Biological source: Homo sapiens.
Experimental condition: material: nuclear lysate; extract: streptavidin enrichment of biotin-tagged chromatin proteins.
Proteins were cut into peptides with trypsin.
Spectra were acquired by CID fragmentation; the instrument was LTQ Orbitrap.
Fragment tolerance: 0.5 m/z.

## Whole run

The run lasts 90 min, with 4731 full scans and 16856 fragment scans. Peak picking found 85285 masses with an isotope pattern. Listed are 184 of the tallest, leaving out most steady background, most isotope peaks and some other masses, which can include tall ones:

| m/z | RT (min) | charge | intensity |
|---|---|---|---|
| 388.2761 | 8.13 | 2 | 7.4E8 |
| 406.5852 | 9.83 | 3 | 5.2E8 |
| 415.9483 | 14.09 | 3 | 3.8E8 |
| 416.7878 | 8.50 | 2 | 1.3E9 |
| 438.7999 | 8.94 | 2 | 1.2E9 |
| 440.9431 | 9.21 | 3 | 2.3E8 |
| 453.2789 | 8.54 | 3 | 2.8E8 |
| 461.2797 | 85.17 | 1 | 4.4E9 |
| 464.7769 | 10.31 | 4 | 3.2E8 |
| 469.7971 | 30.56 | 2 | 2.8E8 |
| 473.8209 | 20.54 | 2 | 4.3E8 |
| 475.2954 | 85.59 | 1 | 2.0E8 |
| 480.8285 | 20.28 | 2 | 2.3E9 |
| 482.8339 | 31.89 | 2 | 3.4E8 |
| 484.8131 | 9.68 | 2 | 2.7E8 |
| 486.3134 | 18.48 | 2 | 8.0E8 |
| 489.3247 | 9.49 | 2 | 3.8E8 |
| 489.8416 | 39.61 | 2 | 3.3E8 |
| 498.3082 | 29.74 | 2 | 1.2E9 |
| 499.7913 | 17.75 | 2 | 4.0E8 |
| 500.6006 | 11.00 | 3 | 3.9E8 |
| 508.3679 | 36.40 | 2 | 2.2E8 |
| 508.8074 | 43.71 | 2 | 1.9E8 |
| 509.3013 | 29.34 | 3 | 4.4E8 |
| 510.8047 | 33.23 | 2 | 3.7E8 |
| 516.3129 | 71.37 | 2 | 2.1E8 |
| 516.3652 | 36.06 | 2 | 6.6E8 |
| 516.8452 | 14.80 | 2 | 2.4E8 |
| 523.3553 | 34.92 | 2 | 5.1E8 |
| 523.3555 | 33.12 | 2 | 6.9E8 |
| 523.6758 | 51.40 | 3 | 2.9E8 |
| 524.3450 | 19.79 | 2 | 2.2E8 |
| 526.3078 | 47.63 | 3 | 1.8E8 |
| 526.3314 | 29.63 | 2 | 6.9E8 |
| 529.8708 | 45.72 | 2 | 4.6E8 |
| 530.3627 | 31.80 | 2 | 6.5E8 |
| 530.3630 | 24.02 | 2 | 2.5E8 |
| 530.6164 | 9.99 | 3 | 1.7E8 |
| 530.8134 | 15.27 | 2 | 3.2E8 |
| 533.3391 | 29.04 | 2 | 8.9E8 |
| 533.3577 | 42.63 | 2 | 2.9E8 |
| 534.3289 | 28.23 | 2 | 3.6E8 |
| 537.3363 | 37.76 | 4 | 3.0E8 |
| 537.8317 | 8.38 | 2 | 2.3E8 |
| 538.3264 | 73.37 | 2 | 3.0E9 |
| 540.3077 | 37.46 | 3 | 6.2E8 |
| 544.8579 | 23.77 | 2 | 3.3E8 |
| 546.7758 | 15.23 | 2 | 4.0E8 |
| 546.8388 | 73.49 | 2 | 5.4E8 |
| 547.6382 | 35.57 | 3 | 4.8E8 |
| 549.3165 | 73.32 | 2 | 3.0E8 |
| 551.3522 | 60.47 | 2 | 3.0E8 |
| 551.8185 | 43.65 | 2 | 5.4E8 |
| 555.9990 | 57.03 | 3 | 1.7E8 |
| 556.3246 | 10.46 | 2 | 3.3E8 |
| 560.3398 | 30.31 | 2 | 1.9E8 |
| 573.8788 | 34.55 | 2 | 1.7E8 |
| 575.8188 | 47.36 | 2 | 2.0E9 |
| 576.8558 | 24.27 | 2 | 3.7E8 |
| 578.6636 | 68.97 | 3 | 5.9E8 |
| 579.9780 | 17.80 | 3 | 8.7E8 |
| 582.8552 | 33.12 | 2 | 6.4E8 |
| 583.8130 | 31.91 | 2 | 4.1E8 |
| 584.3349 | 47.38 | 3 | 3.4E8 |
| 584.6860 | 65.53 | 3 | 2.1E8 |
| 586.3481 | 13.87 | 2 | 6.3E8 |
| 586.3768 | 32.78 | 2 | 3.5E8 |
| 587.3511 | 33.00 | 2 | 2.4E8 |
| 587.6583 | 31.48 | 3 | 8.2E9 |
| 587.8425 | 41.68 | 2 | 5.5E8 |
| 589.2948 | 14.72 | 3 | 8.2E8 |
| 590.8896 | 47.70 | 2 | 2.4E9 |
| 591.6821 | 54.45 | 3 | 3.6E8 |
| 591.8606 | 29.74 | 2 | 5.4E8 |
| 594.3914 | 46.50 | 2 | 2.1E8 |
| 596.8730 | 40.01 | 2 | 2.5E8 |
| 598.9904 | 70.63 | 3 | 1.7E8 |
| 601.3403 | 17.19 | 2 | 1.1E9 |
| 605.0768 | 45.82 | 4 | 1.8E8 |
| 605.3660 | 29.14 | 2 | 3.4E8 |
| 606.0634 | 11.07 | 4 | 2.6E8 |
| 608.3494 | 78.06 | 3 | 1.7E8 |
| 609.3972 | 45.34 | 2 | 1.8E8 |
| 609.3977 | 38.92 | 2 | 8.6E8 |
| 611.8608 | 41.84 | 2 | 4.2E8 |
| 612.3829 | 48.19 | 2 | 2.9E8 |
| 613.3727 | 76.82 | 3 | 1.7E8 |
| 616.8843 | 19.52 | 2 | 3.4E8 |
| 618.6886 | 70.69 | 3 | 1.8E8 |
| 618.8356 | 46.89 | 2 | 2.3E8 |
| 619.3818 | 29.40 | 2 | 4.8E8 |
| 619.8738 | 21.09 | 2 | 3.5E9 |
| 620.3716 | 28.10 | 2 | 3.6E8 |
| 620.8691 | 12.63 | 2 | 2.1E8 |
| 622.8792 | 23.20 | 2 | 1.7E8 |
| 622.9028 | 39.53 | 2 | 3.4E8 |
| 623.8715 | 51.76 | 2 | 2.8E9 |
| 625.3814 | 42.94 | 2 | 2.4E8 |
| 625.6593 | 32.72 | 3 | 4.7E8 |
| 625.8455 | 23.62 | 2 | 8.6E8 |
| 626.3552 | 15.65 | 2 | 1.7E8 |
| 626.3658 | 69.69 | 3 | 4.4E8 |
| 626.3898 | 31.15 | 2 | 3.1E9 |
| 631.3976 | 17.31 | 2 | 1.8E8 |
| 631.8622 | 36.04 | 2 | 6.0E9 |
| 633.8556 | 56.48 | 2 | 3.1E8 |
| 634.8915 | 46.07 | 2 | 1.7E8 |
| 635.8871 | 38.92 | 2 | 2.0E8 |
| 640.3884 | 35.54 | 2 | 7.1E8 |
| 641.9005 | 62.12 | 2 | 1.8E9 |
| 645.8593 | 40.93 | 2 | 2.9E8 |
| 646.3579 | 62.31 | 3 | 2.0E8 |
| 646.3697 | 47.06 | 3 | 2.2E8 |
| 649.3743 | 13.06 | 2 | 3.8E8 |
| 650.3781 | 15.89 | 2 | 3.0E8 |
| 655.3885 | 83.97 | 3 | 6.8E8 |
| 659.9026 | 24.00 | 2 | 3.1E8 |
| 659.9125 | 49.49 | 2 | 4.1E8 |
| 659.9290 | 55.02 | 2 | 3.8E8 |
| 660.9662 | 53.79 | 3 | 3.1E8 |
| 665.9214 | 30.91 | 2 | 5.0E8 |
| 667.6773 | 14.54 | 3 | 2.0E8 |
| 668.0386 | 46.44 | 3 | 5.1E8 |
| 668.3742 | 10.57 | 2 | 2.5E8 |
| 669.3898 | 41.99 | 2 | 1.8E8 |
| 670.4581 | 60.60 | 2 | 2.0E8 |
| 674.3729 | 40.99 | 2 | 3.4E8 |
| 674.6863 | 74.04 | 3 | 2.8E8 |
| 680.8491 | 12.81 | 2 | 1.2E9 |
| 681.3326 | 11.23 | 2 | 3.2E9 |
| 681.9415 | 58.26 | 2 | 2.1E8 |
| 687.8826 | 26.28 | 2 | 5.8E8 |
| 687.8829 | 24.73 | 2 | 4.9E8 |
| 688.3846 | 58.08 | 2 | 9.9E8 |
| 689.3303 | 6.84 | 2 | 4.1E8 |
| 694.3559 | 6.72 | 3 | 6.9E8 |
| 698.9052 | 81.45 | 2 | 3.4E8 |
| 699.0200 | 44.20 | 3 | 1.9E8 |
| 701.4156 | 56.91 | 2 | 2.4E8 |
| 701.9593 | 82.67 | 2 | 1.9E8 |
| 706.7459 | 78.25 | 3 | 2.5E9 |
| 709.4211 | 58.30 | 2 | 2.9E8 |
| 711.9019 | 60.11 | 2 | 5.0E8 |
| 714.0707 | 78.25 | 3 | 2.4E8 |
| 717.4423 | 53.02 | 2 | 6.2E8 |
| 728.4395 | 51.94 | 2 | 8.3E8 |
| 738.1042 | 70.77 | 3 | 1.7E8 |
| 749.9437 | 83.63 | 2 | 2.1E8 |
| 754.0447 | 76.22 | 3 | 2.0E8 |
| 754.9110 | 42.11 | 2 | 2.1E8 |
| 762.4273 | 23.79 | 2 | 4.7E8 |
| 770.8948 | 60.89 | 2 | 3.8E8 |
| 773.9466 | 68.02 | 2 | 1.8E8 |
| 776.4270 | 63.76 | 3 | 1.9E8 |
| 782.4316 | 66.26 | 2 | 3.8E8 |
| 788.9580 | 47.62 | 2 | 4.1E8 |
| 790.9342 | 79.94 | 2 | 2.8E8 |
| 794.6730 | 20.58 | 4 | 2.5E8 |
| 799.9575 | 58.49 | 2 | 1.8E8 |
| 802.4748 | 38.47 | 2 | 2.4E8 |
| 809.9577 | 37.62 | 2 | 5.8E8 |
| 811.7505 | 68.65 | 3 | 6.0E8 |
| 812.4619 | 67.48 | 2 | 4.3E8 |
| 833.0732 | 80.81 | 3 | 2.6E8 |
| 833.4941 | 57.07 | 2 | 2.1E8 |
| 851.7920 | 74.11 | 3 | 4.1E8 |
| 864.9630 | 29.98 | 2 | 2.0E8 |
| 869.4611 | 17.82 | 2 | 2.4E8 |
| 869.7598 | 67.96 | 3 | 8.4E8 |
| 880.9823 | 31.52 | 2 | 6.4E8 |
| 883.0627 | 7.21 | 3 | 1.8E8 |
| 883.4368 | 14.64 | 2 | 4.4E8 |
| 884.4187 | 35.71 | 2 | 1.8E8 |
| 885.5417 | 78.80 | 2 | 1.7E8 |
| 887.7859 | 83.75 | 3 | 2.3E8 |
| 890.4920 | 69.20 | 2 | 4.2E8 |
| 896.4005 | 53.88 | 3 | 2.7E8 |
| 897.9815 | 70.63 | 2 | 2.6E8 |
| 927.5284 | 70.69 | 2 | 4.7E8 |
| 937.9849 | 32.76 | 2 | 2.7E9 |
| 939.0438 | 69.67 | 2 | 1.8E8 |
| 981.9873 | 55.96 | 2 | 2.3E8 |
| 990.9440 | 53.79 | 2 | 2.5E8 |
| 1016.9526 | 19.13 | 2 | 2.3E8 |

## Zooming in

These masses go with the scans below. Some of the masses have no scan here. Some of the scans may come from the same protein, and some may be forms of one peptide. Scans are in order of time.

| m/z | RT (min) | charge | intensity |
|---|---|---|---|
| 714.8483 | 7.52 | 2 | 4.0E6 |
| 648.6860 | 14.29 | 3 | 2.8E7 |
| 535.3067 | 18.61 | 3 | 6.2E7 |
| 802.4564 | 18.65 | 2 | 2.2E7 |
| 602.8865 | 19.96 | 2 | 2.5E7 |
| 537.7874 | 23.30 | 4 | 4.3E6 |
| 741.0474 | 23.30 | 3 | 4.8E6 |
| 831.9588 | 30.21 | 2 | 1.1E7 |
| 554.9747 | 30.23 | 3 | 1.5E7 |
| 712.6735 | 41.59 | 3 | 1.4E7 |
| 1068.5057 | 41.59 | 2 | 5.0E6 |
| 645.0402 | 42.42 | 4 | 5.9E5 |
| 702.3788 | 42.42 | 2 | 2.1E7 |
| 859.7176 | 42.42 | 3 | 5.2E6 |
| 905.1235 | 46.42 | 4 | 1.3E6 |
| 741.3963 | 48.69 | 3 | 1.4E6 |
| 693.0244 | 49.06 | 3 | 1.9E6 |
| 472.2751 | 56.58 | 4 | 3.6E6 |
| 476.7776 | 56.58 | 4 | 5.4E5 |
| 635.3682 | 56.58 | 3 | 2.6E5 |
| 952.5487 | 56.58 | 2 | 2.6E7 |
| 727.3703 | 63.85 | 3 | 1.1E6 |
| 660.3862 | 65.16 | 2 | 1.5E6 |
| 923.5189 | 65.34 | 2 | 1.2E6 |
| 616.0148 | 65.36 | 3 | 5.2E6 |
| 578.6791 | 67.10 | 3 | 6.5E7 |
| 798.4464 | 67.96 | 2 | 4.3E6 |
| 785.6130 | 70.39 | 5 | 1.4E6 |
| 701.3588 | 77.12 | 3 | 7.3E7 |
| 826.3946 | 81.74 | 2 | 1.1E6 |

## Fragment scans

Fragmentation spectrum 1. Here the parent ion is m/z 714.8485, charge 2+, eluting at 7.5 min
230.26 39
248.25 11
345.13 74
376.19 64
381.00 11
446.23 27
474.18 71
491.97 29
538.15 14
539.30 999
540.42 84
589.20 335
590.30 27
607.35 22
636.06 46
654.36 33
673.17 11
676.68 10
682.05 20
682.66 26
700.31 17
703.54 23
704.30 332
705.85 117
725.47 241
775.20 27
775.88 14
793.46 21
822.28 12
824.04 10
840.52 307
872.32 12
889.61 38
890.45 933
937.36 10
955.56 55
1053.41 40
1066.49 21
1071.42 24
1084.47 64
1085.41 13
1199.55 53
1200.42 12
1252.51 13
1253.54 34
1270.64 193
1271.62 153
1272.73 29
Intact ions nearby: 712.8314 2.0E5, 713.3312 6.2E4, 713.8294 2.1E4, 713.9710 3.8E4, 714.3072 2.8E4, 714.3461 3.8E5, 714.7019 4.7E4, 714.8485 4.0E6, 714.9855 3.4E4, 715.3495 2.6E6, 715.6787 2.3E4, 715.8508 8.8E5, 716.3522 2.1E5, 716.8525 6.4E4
Plausible peptides:
#1 (+229.16)-DEDDADYK(+229.16) [99%]
Fragment annotation: 345.13 b(1); 376.19 y(1); 446.23 a(2); 474.18 b(2); 539.30 y(2); 540.42 y(2) isotope; 589.20 b(3); 590.30 b(3) isotope; 654.36 y(3); 704.30 b(4); 705.85 p-H2O(2+); 725.47 y(4); 775.20 b(5); 840.52 y(5); 872.32 b(6)-H2O; 890.45 b(6); 955.56 y(6); 1053.41 b(7); 1066.49 y(7)-H2O; 1084.47 y(7); 1085.41 y(7) isotope

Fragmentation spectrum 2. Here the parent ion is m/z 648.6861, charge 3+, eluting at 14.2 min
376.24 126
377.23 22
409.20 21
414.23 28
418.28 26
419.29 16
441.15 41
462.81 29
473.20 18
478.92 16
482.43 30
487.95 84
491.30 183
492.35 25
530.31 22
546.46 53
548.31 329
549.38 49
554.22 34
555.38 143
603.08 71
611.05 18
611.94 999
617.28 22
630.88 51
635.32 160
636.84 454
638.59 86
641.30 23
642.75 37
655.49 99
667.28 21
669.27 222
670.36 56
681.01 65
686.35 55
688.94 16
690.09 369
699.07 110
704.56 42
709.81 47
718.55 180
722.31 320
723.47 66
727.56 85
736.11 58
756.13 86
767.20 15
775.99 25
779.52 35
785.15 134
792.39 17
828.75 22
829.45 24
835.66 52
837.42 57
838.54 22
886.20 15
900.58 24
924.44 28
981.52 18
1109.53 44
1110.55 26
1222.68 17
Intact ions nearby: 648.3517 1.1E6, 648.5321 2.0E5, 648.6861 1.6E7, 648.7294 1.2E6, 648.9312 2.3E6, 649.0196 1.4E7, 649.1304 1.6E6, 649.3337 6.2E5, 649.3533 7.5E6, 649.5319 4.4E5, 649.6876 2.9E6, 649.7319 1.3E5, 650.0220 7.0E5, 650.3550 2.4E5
Plausible peptides:
#1 (+229.16)-PSGPTPASGQLSSGDK(+229.16) [99%]
Fragment annotation: 376.24 y(1); 377.23 y(1) isotope; 414.23 b(2); 418.28 y(6)(2+); 462.81 b(8)(2+); 491.30 y(2); 492.35 y(2) isotope; 530.31 y(3)-H2O; 548.31 y(3); 549.38 y(3) isotope; 554.22 y(9)(2+); 555.38 b(10)(2+); 611.94 b(11)(2+); 617.28 y(4)-H2O; 635.32 y(4); 638.59 y(11)(2+); 641.30 a(5); 655.49 b(12)(2+); 669.27 b(5); 670.36 b(5) isotope; 690.09 b(13)-H2O(2+); 699.07 b(13)(2+); 718.55 b(14)-H2O(2+); 722.31 y(5); 723.47 y(5) isotope; 727.56 b(14)(2+); 785.15 b(15)(2+); 837.42 b(7); 838.54 b(7) isotope; 924.44 b(8); 981.52 b(9); 1109.53 b(10); 1110.55 b(10) isotope; 1222.68 b(11)

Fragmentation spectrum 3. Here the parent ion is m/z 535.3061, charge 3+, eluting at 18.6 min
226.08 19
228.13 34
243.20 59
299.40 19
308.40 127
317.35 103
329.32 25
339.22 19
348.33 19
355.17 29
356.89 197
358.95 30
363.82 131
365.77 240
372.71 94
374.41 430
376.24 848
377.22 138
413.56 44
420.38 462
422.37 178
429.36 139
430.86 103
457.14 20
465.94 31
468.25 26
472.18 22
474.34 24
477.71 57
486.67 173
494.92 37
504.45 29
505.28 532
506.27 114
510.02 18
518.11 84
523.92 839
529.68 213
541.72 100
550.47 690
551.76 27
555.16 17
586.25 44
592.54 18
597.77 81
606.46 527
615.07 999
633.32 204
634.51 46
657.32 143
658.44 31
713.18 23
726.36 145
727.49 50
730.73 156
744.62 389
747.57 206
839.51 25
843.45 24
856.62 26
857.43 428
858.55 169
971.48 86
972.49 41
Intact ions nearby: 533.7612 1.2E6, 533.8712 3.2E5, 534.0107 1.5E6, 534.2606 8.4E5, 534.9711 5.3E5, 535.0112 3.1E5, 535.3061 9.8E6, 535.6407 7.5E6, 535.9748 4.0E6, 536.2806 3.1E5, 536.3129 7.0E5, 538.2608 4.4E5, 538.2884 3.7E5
Plausible peptides:
#1 (+229.16)-EINASLNQEK(+229.16) [99%]
Fragment annotation: 317.35 y(3)(2+); 363.82 b(5)-H2O(2+); 372.71 b(5)(2+); 374.41 y(4)(2+); 376.24 y(1); 377.22 y(1) isotope; 420.38 b(6)-H2O(2+); 429.36 b(6)(2+); 430.86 y(5)(2+); 472.18 b(2); 474.34 y(6)(2+); 486.67 b(7)(2+); 505.28 y(2); 506.27 y(2) isotope; 550.47 b(8)(2+); 586.25 b(3); 615.07 b(9)(2+); 633.32 y(3); 634.51 y(3) isotope; 657.32 b(4); 658.44 b(4) isotope; 726.36 b(5)-H2O; 727.49 b(5)-H2O isotope; 839.51 b(6)-H2O; 843.45 y(5)-NH3; 857.43 b(6); 858.55 b(6) isotope; 971.48 b(7); 972.49 b(7) isotope

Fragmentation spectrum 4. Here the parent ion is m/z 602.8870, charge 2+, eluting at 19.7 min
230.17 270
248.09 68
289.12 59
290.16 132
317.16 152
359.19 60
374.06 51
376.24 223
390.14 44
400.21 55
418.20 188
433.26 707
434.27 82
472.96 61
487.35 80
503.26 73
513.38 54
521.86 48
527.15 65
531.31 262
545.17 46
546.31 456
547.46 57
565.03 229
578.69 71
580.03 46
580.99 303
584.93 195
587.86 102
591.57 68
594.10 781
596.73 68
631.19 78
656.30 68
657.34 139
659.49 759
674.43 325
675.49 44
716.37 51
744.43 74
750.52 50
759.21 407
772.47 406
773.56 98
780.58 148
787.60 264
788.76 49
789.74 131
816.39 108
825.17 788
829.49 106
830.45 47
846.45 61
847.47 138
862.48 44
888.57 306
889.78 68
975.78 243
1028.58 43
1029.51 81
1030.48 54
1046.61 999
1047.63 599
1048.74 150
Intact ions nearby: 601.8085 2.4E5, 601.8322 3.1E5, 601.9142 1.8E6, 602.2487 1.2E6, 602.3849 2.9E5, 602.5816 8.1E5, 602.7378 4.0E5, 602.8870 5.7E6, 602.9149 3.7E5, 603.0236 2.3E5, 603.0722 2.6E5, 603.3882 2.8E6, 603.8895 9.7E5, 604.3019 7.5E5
Plausible peptides:
#1 (+229.16)-STLQIGK(+229.16) [99%]
Fragment annotation: 289.12 a(1); 317.16 b(1); 359.19 y(1)-NH3; 376.24 y(1); 390.14 a(2); 400.21 b(2)-H2O; 418.20 b(2); 433.26 y(2); 434.27 y(2) isotope; 503.26 a(3); 513.38 b(3)-H2O; 531.31 b(3); 546.31 y(3); 547.46 y(3) isotope; 594.10 p-H2O(2+); 657.34 y(4)-NH3; 659.49 b(4); 674.43 y(4); 675.49 y(4) isotope; 744.43 a(5); 772.47 b(5); 773.56 b(5) isotope; 787.60 y(5); 788.76 y(5) isotope; 829.49 b(6); 830.45 b(6) isotope; 888.57 y(6)

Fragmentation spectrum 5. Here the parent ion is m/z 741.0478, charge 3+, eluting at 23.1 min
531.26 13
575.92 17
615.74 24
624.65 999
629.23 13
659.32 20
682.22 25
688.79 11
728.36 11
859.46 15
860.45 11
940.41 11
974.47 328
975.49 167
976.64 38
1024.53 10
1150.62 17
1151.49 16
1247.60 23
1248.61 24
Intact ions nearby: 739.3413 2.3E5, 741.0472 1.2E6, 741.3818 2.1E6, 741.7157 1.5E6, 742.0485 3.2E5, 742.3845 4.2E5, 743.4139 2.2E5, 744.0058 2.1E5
Plausible peptides:
#1 (+229.16)-ATEQSLDPPIEEEHQLR [90%]
Fragment annotation: 531.26 b(3); 624.65 y(10)(2+); 659.32 b(4); 859.46 b(6); 940.41 y(7); 974.47 b(7); 975.49 b(7) isotope; 1247.60 y(10)

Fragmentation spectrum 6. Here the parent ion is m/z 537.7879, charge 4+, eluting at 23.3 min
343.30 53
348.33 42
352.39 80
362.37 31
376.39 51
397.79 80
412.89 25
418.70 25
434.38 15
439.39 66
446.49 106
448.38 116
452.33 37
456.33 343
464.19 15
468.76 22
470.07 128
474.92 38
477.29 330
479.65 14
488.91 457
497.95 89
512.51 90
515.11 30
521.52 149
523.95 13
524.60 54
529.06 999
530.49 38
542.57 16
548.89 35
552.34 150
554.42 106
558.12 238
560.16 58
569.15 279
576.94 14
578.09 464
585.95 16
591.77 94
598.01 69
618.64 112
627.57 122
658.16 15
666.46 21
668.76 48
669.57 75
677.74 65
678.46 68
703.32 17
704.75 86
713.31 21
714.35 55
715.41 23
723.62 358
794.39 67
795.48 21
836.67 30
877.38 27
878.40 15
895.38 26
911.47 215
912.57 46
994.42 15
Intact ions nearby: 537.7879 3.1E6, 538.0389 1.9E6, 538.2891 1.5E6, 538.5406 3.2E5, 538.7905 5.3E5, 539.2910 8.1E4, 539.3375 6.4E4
Plausible peptides:
#1 (+229.16)-ASGN(+0.98)YATVISHNPETK(+229.16) [85%]
Fragment annotation: 376.39 y(1); 448.38 b(7)(2+); 477.29 y(2); 488.91 b(8)-H2O(2+); 497.95 b(8)(2+); 521.52 y(7)(2+); 554.42 b(9)(2+); 560.16 b(4); 578.09 y(8)(2+); 598.01 b(10)(2+); 618.64 y(9)-H2O(2+); 627.57 y(9)(2+); 666.46 b(11)(2+); 723.62 b(12)(2+); 794.39 b(6); 795.48 b(6) isotope; 877.38 b(7)-H2O; 878.40 b(7)-H2O isotope; 895.38 b(7)

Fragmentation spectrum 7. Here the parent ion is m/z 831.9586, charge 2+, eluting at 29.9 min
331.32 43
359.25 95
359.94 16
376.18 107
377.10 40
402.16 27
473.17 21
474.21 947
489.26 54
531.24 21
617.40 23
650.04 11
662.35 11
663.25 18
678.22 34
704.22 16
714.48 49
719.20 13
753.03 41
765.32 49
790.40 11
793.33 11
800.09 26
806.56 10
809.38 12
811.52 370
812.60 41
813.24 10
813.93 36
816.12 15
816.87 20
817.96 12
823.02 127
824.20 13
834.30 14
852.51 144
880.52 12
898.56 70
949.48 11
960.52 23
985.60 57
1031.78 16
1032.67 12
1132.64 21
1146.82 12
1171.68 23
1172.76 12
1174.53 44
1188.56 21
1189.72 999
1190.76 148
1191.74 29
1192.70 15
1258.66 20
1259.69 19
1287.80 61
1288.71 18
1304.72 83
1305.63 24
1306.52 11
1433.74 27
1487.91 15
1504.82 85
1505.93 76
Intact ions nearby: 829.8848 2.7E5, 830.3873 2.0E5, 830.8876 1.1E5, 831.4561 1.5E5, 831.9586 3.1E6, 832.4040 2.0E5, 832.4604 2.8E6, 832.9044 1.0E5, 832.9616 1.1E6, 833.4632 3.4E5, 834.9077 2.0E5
Plausible peptides:
#1 (+229.16)-EN(+0.98)GFSSPPQIK(+229.16) [98%]
Fragment annotation: 331.32 a(1); 359.25 b(1); 376.18 y(1); 474.21 b(2); 489.26 y(2); 531.24 b(3); 617.40 y(3); 678.22 b(4); 714.48 y(4); 765.32 b(5); 811.52 y(5); 812.60 y(5) isotope; 823.02 p-H2O(2+); 852.51 b(6); 898.56 y(6); 949.48 b(7); 985.60 y(7); 1132.64 y(8); 1171.68 y(9)-H2O; 1172.76 y(9)-H2O isotope; 1174.53 b(9); 1189.72 y(9); 1190.76 y(9) isotope; 1304.72 y(10); 1305.63 y(10) isotope

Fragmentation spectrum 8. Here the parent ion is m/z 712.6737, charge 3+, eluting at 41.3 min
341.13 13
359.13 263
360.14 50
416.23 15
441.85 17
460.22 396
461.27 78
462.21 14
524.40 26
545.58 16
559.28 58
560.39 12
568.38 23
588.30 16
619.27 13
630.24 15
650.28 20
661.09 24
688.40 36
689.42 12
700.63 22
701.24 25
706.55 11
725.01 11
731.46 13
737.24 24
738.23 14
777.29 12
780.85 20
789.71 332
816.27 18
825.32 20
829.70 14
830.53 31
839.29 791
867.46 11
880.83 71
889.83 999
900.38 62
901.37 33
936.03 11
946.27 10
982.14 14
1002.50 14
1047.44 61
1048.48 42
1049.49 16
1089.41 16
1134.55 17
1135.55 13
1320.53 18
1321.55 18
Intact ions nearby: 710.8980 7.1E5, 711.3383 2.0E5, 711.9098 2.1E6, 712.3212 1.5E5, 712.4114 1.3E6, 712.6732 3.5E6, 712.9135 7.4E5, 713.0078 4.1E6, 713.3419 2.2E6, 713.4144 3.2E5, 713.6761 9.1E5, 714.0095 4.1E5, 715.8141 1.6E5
Plausible peptides:
#1 (+229.16)-DFSASYFSGEQEVTPSR [99%]
Fragment annotation: 359.13 y(3); 360.14 y(3) isotope; 460.22 y(4); 461.27 y(4) isotope; 559.28 y(5); 560.39 y(5) isotope; 650.28 b(4); 688.40 y(6); 689.42 y(6) isotope; 700.63 y(12)(2+); 737.24 b(5); 738.23 b(5) isotope; 789.71 b(12)(2+); 839.29 b(13)(2+); 889.83 b(14)(2+); 900.38 b(6); 901.37 b(6) isotope; 1047.44 b(7); 1048.48 b(7) isotope; 1320.53 b(10); 1321.55 b(10) isotope

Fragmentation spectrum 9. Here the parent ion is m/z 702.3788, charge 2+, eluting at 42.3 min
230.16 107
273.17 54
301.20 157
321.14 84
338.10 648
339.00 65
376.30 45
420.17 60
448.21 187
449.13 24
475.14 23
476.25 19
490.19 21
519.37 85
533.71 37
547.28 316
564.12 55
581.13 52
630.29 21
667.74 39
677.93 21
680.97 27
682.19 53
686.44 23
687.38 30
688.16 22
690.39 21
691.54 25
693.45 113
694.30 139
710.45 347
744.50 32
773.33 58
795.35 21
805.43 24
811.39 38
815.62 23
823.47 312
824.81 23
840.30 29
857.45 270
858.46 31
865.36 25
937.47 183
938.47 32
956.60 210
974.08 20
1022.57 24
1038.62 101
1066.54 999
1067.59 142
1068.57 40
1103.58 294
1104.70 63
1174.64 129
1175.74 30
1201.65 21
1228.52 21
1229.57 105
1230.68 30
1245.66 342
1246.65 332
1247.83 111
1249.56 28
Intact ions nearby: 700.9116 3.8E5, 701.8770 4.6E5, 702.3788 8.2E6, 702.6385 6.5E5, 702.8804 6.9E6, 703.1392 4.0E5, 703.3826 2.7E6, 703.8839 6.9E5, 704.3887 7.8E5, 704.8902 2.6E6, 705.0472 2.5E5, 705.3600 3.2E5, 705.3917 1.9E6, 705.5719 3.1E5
Plausible peptides:
#1 (+229.16)-AFVYINEYR [99%]
Fragment annotation: 273.17 a(1); 301.20 b(1); 321.14 y(2)-NH3; 338.10 y(2); 448.21 b(2); 519.37 a(3); 547.28 b(3); 564.12 y(4)-NH3; 581.13 y(4); 693.45 p-H2O(2+); 694.30 y(5); 710.45 b(4); 805.43 b(5)-H2O; 823.47 b(5); 840.30 y(6)-NH3; 857.45 y(6); 858.46 y(6) isotope; 937.47 b(6); 956.60 y(7); 1038.62 a(7); 1066.54 b(7); 1067.59 b(7) isotope; 1103.58 y(8); 1104.70 y(8) isotope; 1201.65 a(8); 1229.57 b(8); 1230.68 b(8) isotope

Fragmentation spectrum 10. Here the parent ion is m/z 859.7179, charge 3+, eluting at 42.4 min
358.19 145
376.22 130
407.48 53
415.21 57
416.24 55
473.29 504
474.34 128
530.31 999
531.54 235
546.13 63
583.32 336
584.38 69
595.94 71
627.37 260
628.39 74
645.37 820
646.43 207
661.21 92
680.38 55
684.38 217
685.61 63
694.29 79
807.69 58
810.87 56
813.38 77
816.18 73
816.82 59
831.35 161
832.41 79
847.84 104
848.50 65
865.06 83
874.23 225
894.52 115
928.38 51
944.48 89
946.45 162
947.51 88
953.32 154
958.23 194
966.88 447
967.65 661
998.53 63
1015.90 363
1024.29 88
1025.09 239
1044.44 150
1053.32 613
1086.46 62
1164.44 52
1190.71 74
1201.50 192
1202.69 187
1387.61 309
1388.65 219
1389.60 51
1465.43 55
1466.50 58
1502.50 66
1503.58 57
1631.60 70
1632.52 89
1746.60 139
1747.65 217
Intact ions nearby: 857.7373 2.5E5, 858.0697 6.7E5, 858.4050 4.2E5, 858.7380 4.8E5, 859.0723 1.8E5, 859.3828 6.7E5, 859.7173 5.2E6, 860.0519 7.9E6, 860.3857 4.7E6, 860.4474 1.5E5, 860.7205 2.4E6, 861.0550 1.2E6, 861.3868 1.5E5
Plausible peptides:
#1 (+229.16)-QGPATGDDDDWDEDWDGPK(+229.16) [99%]
Fragment annotation: 358.19 b(1); 376.22 y(1); 415.21 b(2); 473.29 y(2); 474.34 y(2) isotope; 530.31 y(3); 583.32 b(4); 584.38 b(4) isotope; 595.94 y(8)(2+); 627.37 y(4)-H2O; 645.37 y(4); 646.43 y(4) isotope; 684.38 b(5); 694.29 b(11)(2+); 813.38 y(5)-H2O; 816.18 b(13)(2+); 831.35 y(5); 832.41 y(5) isotope; 865.06 b(14)-H2O(2+); 874.23 b(14)(2+); 928.38 y(6)-H2O; 946.45 y(6); 966.88 b(15)(2+); 1024.29 b(16)(2+); 1053.32 b(17)(2+); 1086.46 b(9); 1190.71 y(8); 1201.50 b(10); 1387.61 b(11); 1388.65 b(11) isotope; 1502.50 b(12); 1503.58 b(12) isotope; 1631.60 b(13); 1746.60 b(14)

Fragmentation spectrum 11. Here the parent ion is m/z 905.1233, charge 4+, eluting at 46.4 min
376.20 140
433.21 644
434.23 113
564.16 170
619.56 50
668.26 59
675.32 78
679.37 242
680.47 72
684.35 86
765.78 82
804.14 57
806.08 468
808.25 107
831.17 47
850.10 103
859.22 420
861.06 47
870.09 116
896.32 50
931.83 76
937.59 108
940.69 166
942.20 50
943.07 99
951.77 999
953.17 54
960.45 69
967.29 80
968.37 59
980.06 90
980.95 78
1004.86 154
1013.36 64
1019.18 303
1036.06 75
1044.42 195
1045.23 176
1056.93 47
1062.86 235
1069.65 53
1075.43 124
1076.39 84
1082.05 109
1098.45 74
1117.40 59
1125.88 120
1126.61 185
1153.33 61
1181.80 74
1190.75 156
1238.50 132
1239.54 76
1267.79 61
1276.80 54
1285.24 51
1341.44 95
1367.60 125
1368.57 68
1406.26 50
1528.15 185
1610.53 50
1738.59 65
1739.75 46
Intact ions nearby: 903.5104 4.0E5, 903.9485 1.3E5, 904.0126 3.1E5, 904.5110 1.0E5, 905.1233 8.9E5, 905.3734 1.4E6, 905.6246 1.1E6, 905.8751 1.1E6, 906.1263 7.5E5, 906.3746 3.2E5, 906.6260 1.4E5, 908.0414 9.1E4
Plausible peptides:
#1 (+229.16)-SYGMYEDYENEQYGEYEGDEEEDMGK(+229.16) [99%]
Fragment annotation: 376.20 y(1); 433.21 y(2); 434.23 y(2) isotope; 564.16 y(3); 668.26 b(4); 679.37 y(4); 680.47 y(4) isotope; 684.35 y(10)(2+) or b(9)(2+); 765.78 y(11)(2+); 806.08 b(11)(2+); 808.25 y(5); 831.17 b(5); 850.10 y(13)-H2O(2+); 859.22 y(13)(2+); 870.09 b(12)(2+); 937.59 y(6); 940.69 y(14)(2+); 951.77 b(13)(2+); 960.45 b(6); 980.06 b(14)(2+); 1004.86 y(15)(2+); 1044.42 b(15)(2+); 1075.43 b(7); 1076.39 b(7) isotope; 1125.88 y(17)(2+) or b(16)(2+); 1190.75 y(18)(2+) or b(17)(2+); 1238.50 y(9) or b(8); 1276.80 b(19)(2+); 1341.44 b(20)(2+); 1367.60 y(10) or b(9); 1610.53 b(11); 1738.59 b(12); 1739.75 b(12) isotope

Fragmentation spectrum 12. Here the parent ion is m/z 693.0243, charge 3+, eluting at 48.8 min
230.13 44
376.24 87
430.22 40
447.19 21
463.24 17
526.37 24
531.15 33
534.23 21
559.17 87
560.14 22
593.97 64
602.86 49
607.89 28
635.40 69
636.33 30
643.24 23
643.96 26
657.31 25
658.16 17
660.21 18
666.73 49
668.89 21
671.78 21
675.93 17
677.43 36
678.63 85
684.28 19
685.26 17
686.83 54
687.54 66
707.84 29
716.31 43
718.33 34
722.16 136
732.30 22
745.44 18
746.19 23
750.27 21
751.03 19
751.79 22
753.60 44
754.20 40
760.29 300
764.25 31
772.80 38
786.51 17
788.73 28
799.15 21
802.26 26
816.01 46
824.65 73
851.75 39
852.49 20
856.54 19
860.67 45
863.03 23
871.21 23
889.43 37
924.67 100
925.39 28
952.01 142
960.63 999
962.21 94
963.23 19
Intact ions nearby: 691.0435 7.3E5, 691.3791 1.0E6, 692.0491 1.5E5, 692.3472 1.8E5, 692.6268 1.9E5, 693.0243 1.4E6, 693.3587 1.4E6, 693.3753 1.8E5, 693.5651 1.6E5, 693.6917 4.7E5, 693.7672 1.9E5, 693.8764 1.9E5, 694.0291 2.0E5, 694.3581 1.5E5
Plausible peptides:
#1 (+229.16)-AEEWGVQYVETSAK(+229.16) with a sodium ion in place of a proton (+21.982 Da); the site is not settled [90%]
Fragment annotation: 376.24 y(1); 447.19 y(2); 534.23 y(3); 559.17 b(3); 560.14 b(3) isotope; 635.40 y(4); 636.33 y(4) isotope; 722.16 b(10)(2+); 760.29 y(11)(2+); 802.26 b(5)

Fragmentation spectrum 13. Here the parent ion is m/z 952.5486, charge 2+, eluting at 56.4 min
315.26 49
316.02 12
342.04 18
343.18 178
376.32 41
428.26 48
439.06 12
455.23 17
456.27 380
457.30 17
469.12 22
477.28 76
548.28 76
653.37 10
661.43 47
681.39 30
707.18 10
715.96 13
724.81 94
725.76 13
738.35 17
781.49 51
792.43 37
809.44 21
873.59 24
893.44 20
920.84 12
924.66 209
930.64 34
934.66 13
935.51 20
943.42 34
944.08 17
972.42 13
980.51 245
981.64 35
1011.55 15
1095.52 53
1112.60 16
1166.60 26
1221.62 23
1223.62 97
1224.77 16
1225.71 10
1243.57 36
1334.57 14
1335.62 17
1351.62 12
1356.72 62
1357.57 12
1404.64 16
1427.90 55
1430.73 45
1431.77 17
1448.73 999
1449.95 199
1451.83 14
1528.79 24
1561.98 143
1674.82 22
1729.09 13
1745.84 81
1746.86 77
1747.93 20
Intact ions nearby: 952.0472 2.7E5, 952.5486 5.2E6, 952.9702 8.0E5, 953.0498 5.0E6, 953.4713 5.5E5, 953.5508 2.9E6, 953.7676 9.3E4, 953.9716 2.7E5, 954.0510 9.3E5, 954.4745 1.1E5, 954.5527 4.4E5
Plausible peptides:
#1 (+229.16)-IIPQGADSTMLATK(+229.16) [99%]
Fragment annotation: 315.26 a(1); 343.18 b(1); 376.32 y(1); 428.26 a(2); 456.27 b(2); 457.30 b(2) isotope; 477.28 y(2); 548.28 y(3); 661.43 y(4); 681.39 b(4); 724.81 y(12)(2+); 809.44 b(6); 924.66 b(7); 943.42 p-H2O(2+); 980.51 y(7); 981.64 y(7) isotope; 1011.55 b(8); 1112.60 b(9); 1166.60 y(9); 1223.62 y(10); 1224.77 y(10) isotope; 1243.57 b(10); 1356.72 b(11); 1357.57 b(11) isotope; 1427.90 b(12); 1430.73 y(12)-H2O; 1448.73 y(12); 1528.79 b(13); 1561.98 y(13)

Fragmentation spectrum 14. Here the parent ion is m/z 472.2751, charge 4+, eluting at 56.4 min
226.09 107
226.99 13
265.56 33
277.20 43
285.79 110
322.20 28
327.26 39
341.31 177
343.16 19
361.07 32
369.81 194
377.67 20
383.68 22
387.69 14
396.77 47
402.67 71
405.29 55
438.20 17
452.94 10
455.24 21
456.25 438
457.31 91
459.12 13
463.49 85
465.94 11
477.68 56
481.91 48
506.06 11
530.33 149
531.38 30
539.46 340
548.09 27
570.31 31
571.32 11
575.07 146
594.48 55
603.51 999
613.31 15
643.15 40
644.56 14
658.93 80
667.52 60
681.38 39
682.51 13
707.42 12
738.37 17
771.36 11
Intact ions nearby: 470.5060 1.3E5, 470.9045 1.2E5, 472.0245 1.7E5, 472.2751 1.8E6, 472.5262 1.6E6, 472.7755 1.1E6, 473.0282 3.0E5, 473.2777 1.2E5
Plausible peptides: unknown

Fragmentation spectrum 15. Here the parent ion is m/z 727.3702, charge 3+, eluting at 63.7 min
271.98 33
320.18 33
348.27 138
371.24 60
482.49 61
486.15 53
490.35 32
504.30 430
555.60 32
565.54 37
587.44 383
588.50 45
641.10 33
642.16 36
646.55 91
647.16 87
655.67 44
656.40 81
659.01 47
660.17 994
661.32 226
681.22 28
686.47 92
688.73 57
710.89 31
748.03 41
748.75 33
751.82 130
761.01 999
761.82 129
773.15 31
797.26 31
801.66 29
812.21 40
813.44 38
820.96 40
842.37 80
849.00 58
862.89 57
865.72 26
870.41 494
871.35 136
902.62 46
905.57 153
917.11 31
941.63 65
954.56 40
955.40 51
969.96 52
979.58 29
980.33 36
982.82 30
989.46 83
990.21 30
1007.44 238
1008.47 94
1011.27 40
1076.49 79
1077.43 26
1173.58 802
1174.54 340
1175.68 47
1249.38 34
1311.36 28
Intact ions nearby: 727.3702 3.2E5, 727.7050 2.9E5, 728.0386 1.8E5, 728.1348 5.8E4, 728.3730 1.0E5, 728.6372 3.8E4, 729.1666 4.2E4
Plausible peptides:
#1 (+229.16)-EWDPLHPSSTDMALVPR [99%]
Fragment annotation: 371.24 y(3); 504.30 b(6)(2+); 587.44 y(11)(2+); 660.17 b(3); 661.32 b(3) isotope; 686.47 y(6); 748.03 b(11)(2+); 751.82 y(14)-H2O(2+); 761.01 y(14)(2+); 842.37 a(5); 849.00 b(13)(2+); 870.41 b(5); 871.35 b(5) isotope; 905.57 b(14)(2+); 989.46 y(9); 1007.44 b(6); 1008.47 b(6) isotope; 1076.49 y(10); 1077.43 y(10) isotope; 1173.58 y(11); 1174.54 y(11) isotope

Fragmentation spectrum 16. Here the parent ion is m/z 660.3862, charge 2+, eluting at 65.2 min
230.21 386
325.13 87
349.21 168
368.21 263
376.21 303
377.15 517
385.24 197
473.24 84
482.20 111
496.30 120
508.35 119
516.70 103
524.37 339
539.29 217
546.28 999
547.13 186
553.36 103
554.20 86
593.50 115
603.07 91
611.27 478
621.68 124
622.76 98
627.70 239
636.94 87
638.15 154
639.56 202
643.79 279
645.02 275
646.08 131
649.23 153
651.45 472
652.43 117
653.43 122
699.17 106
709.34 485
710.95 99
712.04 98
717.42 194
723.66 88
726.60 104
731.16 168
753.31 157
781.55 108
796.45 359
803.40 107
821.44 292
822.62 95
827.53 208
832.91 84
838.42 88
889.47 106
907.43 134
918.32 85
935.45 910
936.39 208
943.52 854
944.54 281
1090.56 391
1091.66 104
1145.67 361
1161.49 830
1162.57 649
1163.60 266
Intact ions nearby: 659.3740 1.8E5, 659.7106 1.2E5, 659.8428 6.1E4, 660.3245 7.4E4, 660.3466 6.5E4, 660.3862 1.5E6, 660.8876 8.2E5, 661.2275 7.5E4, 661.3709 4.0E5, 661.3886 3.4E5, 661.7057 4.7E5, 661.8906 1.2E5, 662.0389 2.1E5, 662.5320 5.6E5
Plausible peptides:
#1 (+229.16)-FFSPLNPIR [99%]
Fragment annotation: 349.21 a(1); 368.21 y(3)-NH3; 377.15 b(1); 385.24 y(3); 482.20 y(4)-NH3; 496.30 a(2); 524.37 b(2); 611.27 b(3); 651.45 p-H2O(2+); 709.34 y(6); 796.45 y(7); 803.40 b(5)-H2O; 821.44 b(5); 822.62 b(5) isotope; 935.45 b(6); 936.39 b(6) isotope; 943.52 y(8); 944.54 y(8) isotope; 1145.67 b(8)

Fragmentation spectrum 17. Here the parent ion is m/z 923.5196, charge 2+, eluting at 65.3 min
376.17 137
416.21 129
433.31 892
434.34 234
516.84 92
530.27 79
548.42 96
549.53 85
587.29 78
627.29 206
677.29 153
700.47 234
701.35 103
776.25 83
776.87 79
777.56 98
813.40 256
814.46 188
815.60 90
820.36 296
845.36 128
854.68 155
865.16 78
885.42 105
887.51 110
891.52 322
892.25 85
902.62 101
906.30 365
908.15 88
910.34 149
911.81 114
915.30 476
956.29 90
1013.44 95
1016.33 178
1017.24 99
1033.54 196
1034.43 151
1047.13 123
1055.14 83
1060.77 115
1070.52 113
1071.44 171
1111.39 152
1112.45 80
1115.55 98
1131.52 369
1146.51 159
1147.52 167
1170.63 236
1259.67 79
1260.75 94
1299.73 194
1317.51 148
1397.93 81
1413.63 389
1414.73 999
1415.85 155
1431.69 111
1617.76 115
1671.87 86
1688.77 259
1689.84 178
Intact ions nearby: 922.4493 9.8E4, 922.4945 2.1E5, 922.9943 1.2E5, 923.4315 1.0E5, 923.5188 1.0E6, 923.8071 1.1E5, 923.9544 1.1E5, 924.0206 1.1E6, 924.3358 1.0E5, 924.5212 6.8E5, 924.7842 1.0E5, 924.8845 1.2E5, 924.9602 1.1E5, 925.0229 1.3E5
Plausible peptides:
#1 (+229.16)-SVNGLIQEVEDGK(+229.16) [99%]
Fragment annotation: 376.17 y(1); 416.21 b(2); 433.31 y(2); 434.34 y(2) isotope; 587.29 b(4); 677.29 y(4); 700.47 b(5); 701.35 b(5) isotope; 776.25 y(5); 813.40 b(6); 915.30 p-NH3(2+); 1033.54 y(7); 1034.43 y(7) isotope; 1070.52 b(8); 1146.51 y(8); 1259.67 y(9); 1413.63 b(11)

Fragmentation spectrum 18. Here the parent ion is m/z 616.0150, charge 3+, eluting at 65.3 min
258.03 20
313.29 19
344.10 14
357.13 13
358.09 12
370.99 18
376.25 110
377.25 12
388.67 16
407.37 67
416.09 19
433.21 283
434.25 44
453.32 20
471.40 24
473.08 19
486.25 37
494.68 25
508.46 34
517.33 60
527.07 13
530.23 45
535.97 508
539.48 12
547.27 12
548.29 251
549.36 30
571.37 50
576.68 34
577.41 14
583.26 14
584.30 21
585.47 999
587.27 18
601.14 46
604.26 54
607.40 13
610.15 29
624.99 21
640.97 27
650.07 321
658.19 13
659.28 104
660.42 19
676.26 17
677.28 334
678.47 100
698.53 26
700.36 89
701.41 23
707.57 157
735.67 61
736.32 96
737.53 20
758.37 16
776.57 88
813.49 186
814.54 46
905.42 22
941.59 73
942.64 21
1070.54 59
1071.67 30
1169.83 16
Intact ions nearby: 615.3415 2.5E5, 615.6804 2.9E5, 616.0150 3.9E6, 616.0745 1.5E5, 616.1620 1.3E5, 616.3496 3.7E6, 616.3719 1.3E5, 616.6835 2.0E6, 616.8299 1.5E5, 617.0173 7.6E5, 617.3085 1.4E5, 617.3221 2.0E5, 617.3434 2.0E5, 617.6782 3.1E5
Same neutral mass as scan 17, at another charge and at about the same time. Recurring here: that scan's b(5), b(6), b(8), y(1), y(2), y(4) and y(5).
Plausible peptides:
#1 (+229.16)-SVNGLIQEVEDGK(+229.16) [99%]
Fragment annotation: 376.25 y(1); 377.25 y(1) isotope; 407.37 b(6)(2+); 433.21 y(2); 434.25 y(2) isotope; 453.32 y(6)(2+); 471.40 b(7)(2+); 517.33 y(7)(2+); 535.97 b(8)(2+); 548.29 y(3); 549.36 y(3) isotope; 585.47 b(9)(2+); 640.97 b(10)-H2O(2+); 650.07 b(10)(2+); 659.28 y(4)-H2O or y(10)(2+); 677.28 y(4); 678.47 y(4) isotope; 698.53 b(11)-H2O(2+); 700.36 b(5); 701.41 b(5) isotope; 707.57 b(11)(2+); 736.32 b(12)(2+); 776.57 y(5); 813.49 b(6); 814.54 b(6) isotope; 905.42 y(6); 941.59 b(7); 942.64 b(7) isotope; 1070.54 b(8); 1071.67 b(8) isotope

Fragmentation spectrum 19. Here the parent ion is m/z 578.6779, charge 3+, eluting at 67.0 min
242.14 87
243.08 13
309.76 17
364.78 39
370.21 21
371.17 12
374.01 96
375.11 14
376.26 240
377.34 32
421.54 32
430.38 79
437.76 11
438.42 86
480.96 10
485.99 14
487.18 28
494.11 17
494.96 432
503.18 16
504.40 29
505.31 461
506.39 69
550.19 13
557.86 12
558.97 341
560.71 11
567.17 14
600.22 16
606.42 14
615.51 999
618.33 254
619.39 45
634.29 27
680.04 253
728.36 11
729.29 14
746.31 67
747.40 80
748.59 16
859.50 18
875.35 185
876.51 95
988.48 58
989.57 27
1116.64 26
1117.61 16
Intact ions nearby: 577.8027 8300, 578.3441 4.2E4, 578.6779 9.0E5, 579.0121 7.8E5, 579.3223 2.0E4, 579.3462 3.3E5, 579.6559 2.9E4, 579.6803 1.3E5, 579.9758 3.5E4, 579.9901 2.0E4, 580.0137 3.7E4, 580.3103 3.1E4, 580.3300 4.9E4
Plausible peptides:
#1 (+229.16)-FQELQLQLEK(+229.16) [99%]
Fragment annotation: 374.01 y(4)(2+) or b(4)(2+); 376.26 y(1); 430.38 y(5)(2+); 438.42 b(5)(2+); 494.96 b(6)(2+); 505.31 y(2) or b(2); 558.97 b(7)(2+); 615.51 y(8)(2+) or b(8)(2+); 618.33 y(3); 619.39 y(3) isotope; 634.29 b(3); 680.04 b(9)(2+); 746.31 y(4); 747.40 b(4); 748.59 b(4) isotope; 859.50 y(5); 875.35 b(5); 876.51 b(5) isotope; 988.48 b(6); 989.57 b(6) isotope; 1116.64 b(7); 1117.61 b(7) isotope

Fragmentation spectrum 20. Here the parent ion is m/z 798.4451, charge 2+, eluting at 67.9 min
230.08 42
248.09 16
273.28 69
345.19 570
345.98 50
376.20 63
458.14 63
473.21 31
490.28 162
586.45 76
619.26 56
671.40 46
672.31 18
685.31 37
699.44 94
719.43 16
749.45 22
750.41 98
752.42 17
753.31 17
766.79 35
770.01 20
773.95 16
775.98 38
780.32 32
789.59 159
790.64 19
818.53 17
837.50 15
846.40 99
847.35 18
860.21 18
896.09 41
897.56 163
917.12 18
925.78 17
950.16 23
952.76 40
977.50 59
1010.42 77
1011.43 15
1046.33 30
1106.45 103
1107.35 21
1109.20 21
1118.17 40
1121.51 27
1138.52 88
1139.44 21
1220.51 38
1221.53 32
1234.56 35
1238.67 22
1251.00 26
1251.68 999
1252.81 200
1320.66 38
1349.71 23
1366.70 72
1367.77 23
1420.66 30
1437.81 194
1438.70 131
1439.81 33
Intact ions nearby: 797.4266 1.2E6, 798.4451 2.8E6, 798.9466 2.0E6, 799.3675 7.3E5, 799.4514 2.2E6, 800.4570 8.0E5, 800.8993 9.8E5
Plausible peptides:
#1 (+229.16)-N(+0.98)LQLFMENK(+229.16) [99%]
Fragment annotation: 345.19 b(1); 376.20 y(1); 458.14 b(2); 473.21 y(2)-NH3; 490.28 y(2); 586.45 b(3); 619.26 y(3); 671.40 a(4); 699.44 b(4); 750.41 y(4); 789.59 p-H2O(2+); 846.40 b(5); 847.35 b(5) isotope; 897.56 y(5); 977.50 b(6); 1010.42 y(6); 1011.43 y(6) isotope; 1106.45 b(7); 1107.35 b(7) isotope; 1121.51 y(7)-NH3; 1138.52 y(7); 1139.44 y(7) isotope; 1220.51 b(8); 1221.53 b(8) isotope; 1234.56 y(8)-NH3; 1251.68 y(8); 1252.81 y(8) isotope

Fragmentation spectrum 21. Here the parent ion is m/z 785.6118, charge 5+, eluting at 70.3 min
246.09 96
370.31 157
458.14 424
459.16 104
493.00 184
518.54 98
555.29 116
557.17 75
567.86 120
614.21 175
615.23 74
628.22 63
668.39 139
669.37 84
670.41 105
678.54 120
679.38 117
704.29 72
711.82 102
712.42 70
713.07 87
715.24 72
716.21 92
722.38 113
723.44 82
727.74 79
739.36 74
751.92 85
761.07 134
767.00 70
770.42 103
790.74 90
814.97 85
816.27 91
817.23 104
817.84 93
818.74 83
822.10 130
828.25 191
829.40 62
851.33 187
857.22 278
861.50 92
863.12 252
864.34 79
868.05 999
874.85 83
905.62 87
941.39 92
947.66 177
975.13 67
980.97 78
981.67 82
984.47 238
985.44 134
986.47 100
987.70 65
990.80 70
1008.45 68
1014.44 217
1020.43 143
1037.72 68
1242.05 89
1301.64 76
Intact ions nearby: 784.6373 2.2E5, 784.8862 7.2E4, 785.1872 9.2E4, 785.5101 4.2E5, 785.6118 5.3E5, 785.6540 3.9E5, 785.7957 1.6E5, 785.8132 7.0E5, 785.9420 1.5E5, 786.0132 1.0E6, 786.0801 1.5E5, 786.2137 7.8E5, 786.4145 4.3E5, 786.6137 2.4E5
Plausible peptides:
#1 (+229.16)-EPVLAQPAVSNSGTAASSTSLVALSAEATPATTGVPDAR [90%]
Fragment annotation: 246.09 y(2); 458.14 y(4); 459.16 y(4) isotope; 493.00 y(10)(2+); 555.29 b(3); 557.17 y(5); 614.21 y(6); 615.23 y(6) isotope; 668.39 b(4); 715.24 y(7); 722.38 y(15)(2+) or b(5)-NH3; 739.36 b(5); 816.27 y(8); 905.62 b(17)(2+); 984.47 y(10); 985.44 y(10) isotope; 1014.44 y(21)(2+)

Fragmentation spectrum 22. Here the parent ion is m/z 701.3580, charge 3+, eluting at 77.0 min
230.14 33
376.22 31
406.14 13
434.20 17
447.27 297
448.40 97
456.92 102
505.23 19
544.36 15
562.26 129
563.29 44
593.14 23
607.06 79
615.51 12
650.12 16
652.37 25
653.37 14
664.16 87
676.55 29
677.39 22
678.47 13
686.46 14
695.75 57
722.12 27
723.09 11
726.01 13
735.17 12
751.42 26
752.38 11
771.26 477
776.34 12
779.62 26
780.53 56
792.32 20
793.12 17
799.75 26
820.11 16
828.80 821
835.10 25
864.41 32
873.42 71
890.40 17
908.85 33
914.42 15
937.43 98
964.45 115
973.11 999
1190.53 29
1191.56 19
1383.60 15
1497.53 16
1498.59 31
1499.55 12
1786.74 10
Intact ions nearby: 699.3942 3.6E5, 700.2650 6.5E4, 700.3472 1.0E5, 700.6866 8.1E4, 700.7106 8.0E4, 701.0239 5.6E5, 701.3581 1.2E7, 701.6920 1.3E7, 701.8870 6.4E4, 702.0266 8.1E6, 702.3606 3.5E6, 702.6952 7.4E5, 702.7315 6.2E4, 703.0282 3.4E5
Plausible peptides:
#1 (+229.16)-GFAFVYFENVDDAK(+229.16) plus a sodium ion in place of a proton (+21.982 Da), site not determined [90%]
Fragment annotation: 376.22 y(1); 447.27 y(2); 448.40 y(2) isotope; 562.26 y(3); 563.29 y(3) isotope; 607.06 b(8)(2+); 652.37 b(4); 653.37 b(4) isotope; 664.16 b(9)(2+); 676.55 y(9)(2+); 751.42 b(5); 752.38 b(5) isotope; 771.26 b(11)(2+); 799.75 y(11)(2+); 828.80 b(12)(2+); 835.10 y(12)(2+); 873.42 y(6)-NH3; 908.85 y(13)(2+)

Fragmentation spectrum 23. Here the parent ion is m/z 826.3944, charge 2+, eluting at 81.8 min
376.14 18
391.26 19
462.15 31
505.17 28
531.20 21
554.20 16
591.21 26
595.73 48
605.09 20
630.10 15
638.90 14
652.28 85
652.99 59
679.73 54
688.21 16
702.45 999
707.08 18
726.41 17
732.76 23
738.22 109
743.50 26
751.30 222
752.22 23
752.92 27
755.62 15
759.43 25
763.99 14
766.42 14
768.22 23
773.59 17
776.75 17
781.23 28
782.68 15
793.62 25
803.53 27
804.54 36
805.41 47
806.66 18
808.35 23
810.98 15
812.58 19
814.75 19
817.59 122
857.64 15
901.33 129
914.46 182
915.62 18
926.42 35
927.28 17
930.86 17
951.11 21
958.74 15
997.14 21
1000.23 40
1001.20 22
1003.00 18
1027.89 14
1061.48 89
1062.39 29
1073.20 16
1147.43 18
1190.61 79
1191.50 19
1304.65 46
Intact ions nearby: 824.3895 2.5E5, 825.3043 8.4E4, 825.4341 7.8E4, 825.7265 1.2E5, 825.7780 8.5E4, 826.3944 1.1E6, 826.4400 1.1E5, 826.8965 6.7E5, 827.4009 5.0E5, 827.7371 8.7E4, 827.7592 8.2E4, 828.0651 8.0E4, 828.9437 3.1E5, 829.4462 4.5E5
Plausible peptides:
#1 (+229.16)-GFAFVYFENVDD [99%]
Fragment annotation: 462.15 y(4); 505.17 b(3); 591.21 y(5); 652.28 b(4); 738.22 y(6); 751.30 b(5); 752.22 b(5) isotope; 817.59 p-H2O(2+); 901.33 y(7); 914.46 b(6); 915.62 b(6) isotope; 1000.23 y(8); 1001.20 y(8) isotope; 1061.48 b(7); 1062.39 b(7) isotope; 1190.61 b(8); 1191.50 b(8) isotope; 1304.65 b(9)

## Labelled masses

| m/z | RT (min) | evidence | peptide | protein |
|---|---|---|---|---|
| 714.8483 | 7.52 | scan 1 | (+229.16)-DEDDADYK(+229.16) | TOP1 |
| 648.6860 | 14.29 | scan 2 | (+229.16)-PSGPTPASGQLSSGDK(+229.16) | NUP214 |
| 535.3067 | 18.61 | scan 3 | (+229.16)-EINASLNQEK(+229.16) | CENPF |
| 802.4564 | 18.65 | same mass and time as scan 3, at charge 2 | (+229.16)-EINASLNQEK(+229.16) | CENPF |
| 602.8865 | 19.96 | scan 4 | (+229.16)-STLQIGK(+229.16) | CENPF |
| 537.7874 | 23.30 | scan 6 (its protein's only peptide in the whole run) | (+229.16)-ASGN(+0.98)YATVISHNPETK(+229.16) | RPL8 (rests on one peptide) |
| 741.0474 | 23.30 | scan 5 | (+229.16)-ATEQSLDPPIEEEHQLR | CENPF |
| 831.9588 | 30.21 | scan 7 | (+229.16)-EN(+0.98)GFSSPPQIK(+229.16) | TOP1 |
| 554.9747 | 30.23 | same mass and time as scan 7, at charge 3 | (+229.16)-EN(+0.98)GFSSPPQIK(+229.16) | TOP1 |
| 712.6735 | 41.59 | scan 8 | (+229.16)-DFSASYFSGEQEVTPSR | CENPF |
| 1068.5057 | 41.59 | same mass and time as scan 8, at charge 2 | (+229.16)-DFSASYFSGEQEVTPSR | CENPF |
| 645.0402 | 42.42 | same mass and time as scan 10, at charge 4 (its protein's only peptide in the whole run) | (+229.16)-QGPATGDDDDWDEDWDGPK(+229.16) | SNX9 (rests on one peptide) |
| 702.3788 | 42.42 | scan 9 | (+229.16)-AFVYINEYR | SUV39H1 |
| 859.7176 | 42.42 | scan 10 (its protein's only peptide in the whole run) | (+229.16)-QGPATGDDDDWDEDWDGPK(+229.16) | SNX9 (rests on one peptide) |
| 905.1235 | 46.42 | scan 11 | (+229.16)-SYGMYEDYENEQYGEYEGDEEEDMGK(+229.16) | ZC3H4 |
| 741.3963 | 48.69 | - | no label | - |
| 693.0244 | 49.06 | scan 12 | (+229.16)-AEEWGVQYVETSAK(+229.16) and a sodium ion in place of a proton (+21.982 Da), position not fixed by the fragments | RALB |
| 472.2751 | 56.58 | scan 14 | no label | - |
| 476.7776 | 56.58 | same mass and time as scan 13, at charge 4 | (+229.16)-IIPQGADSTMLATK(+229.16) | NUP214 |
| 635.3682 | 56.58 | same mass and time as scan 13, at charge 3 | (+229.16)-IIPQGADSTMLATK(+229.16) | NUP214 |
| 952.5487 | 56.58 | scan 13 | (+229.16)-IIPQGADSTMLATK(+229.16) | NUP214 |
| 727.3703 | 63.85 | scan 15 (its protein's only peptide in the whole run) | (+229.16)-EWDPLHPSSTDMALVPR | HJURP (rests on one peptide) |
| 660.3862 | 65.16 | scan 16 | (+229.16)-FFSPLNPIR | HNRNPH3 |
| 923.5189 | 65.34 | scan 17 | (+229.16)-SVNGLIQEVEDGK(+229.16) | CENPF |
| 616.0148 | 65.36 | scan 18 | (+229.16)-SVNGLIQEVEDGK(+229.16) | CENPF |
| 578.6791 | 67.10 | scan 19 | (+229.16)-FQELQLQLEK(+229.16) | CENPF |
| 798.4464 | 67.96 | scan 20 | (+229.16)-N(+0.98)LQLFMENK(+229.16) | TOP1 (or a close relative) |
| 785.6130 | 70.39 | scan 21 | (+229.16)-EPVLAQPAVSNSGTAASSTSLVALSAEATPATTGVPDAR | NUP214 |
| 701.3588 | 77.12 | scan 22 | (+229.16)-GFAFVYFENVDDAK(+229.16), carrying a sodium ion in place of a proton (+21.982 Da) at an undetermined site | TRA2B |
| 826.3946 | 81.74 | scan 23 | (+229.16)-GFAFVYFENVDD | TRA2B |

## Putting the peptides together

- Scans 1, 7 and 20: 3 peptides of DNA topoisomerase 1 (TOP1, P11387). These scans cover residues 107-117, 141-148 and 550-558 of its 765 residues. 1 of the peptides could also come from a close relative.
- Scans 2, 13 and 21: 3 peptides of Nuclear pore complex protein Nup214 (NUP214, P35658). These scans cover residues 1060-1073, 1174-1189 and 1540-1578 of its 2090 residues.
- Scans 3, 4, 5, 8, 17, 18 and 19: 6 peptides of Centromere protein F (CENPF, P49454). These scans cover residues 240-263, 315-324, 981-990, 2284-2300 and 2502-2514 of its 3114 residues.
- Scans 22 and 23: 2 peptides of Transformer-2 protein homolog beta (TRA2B, P62995). These scans cover residues 160-173 of its 288 residues.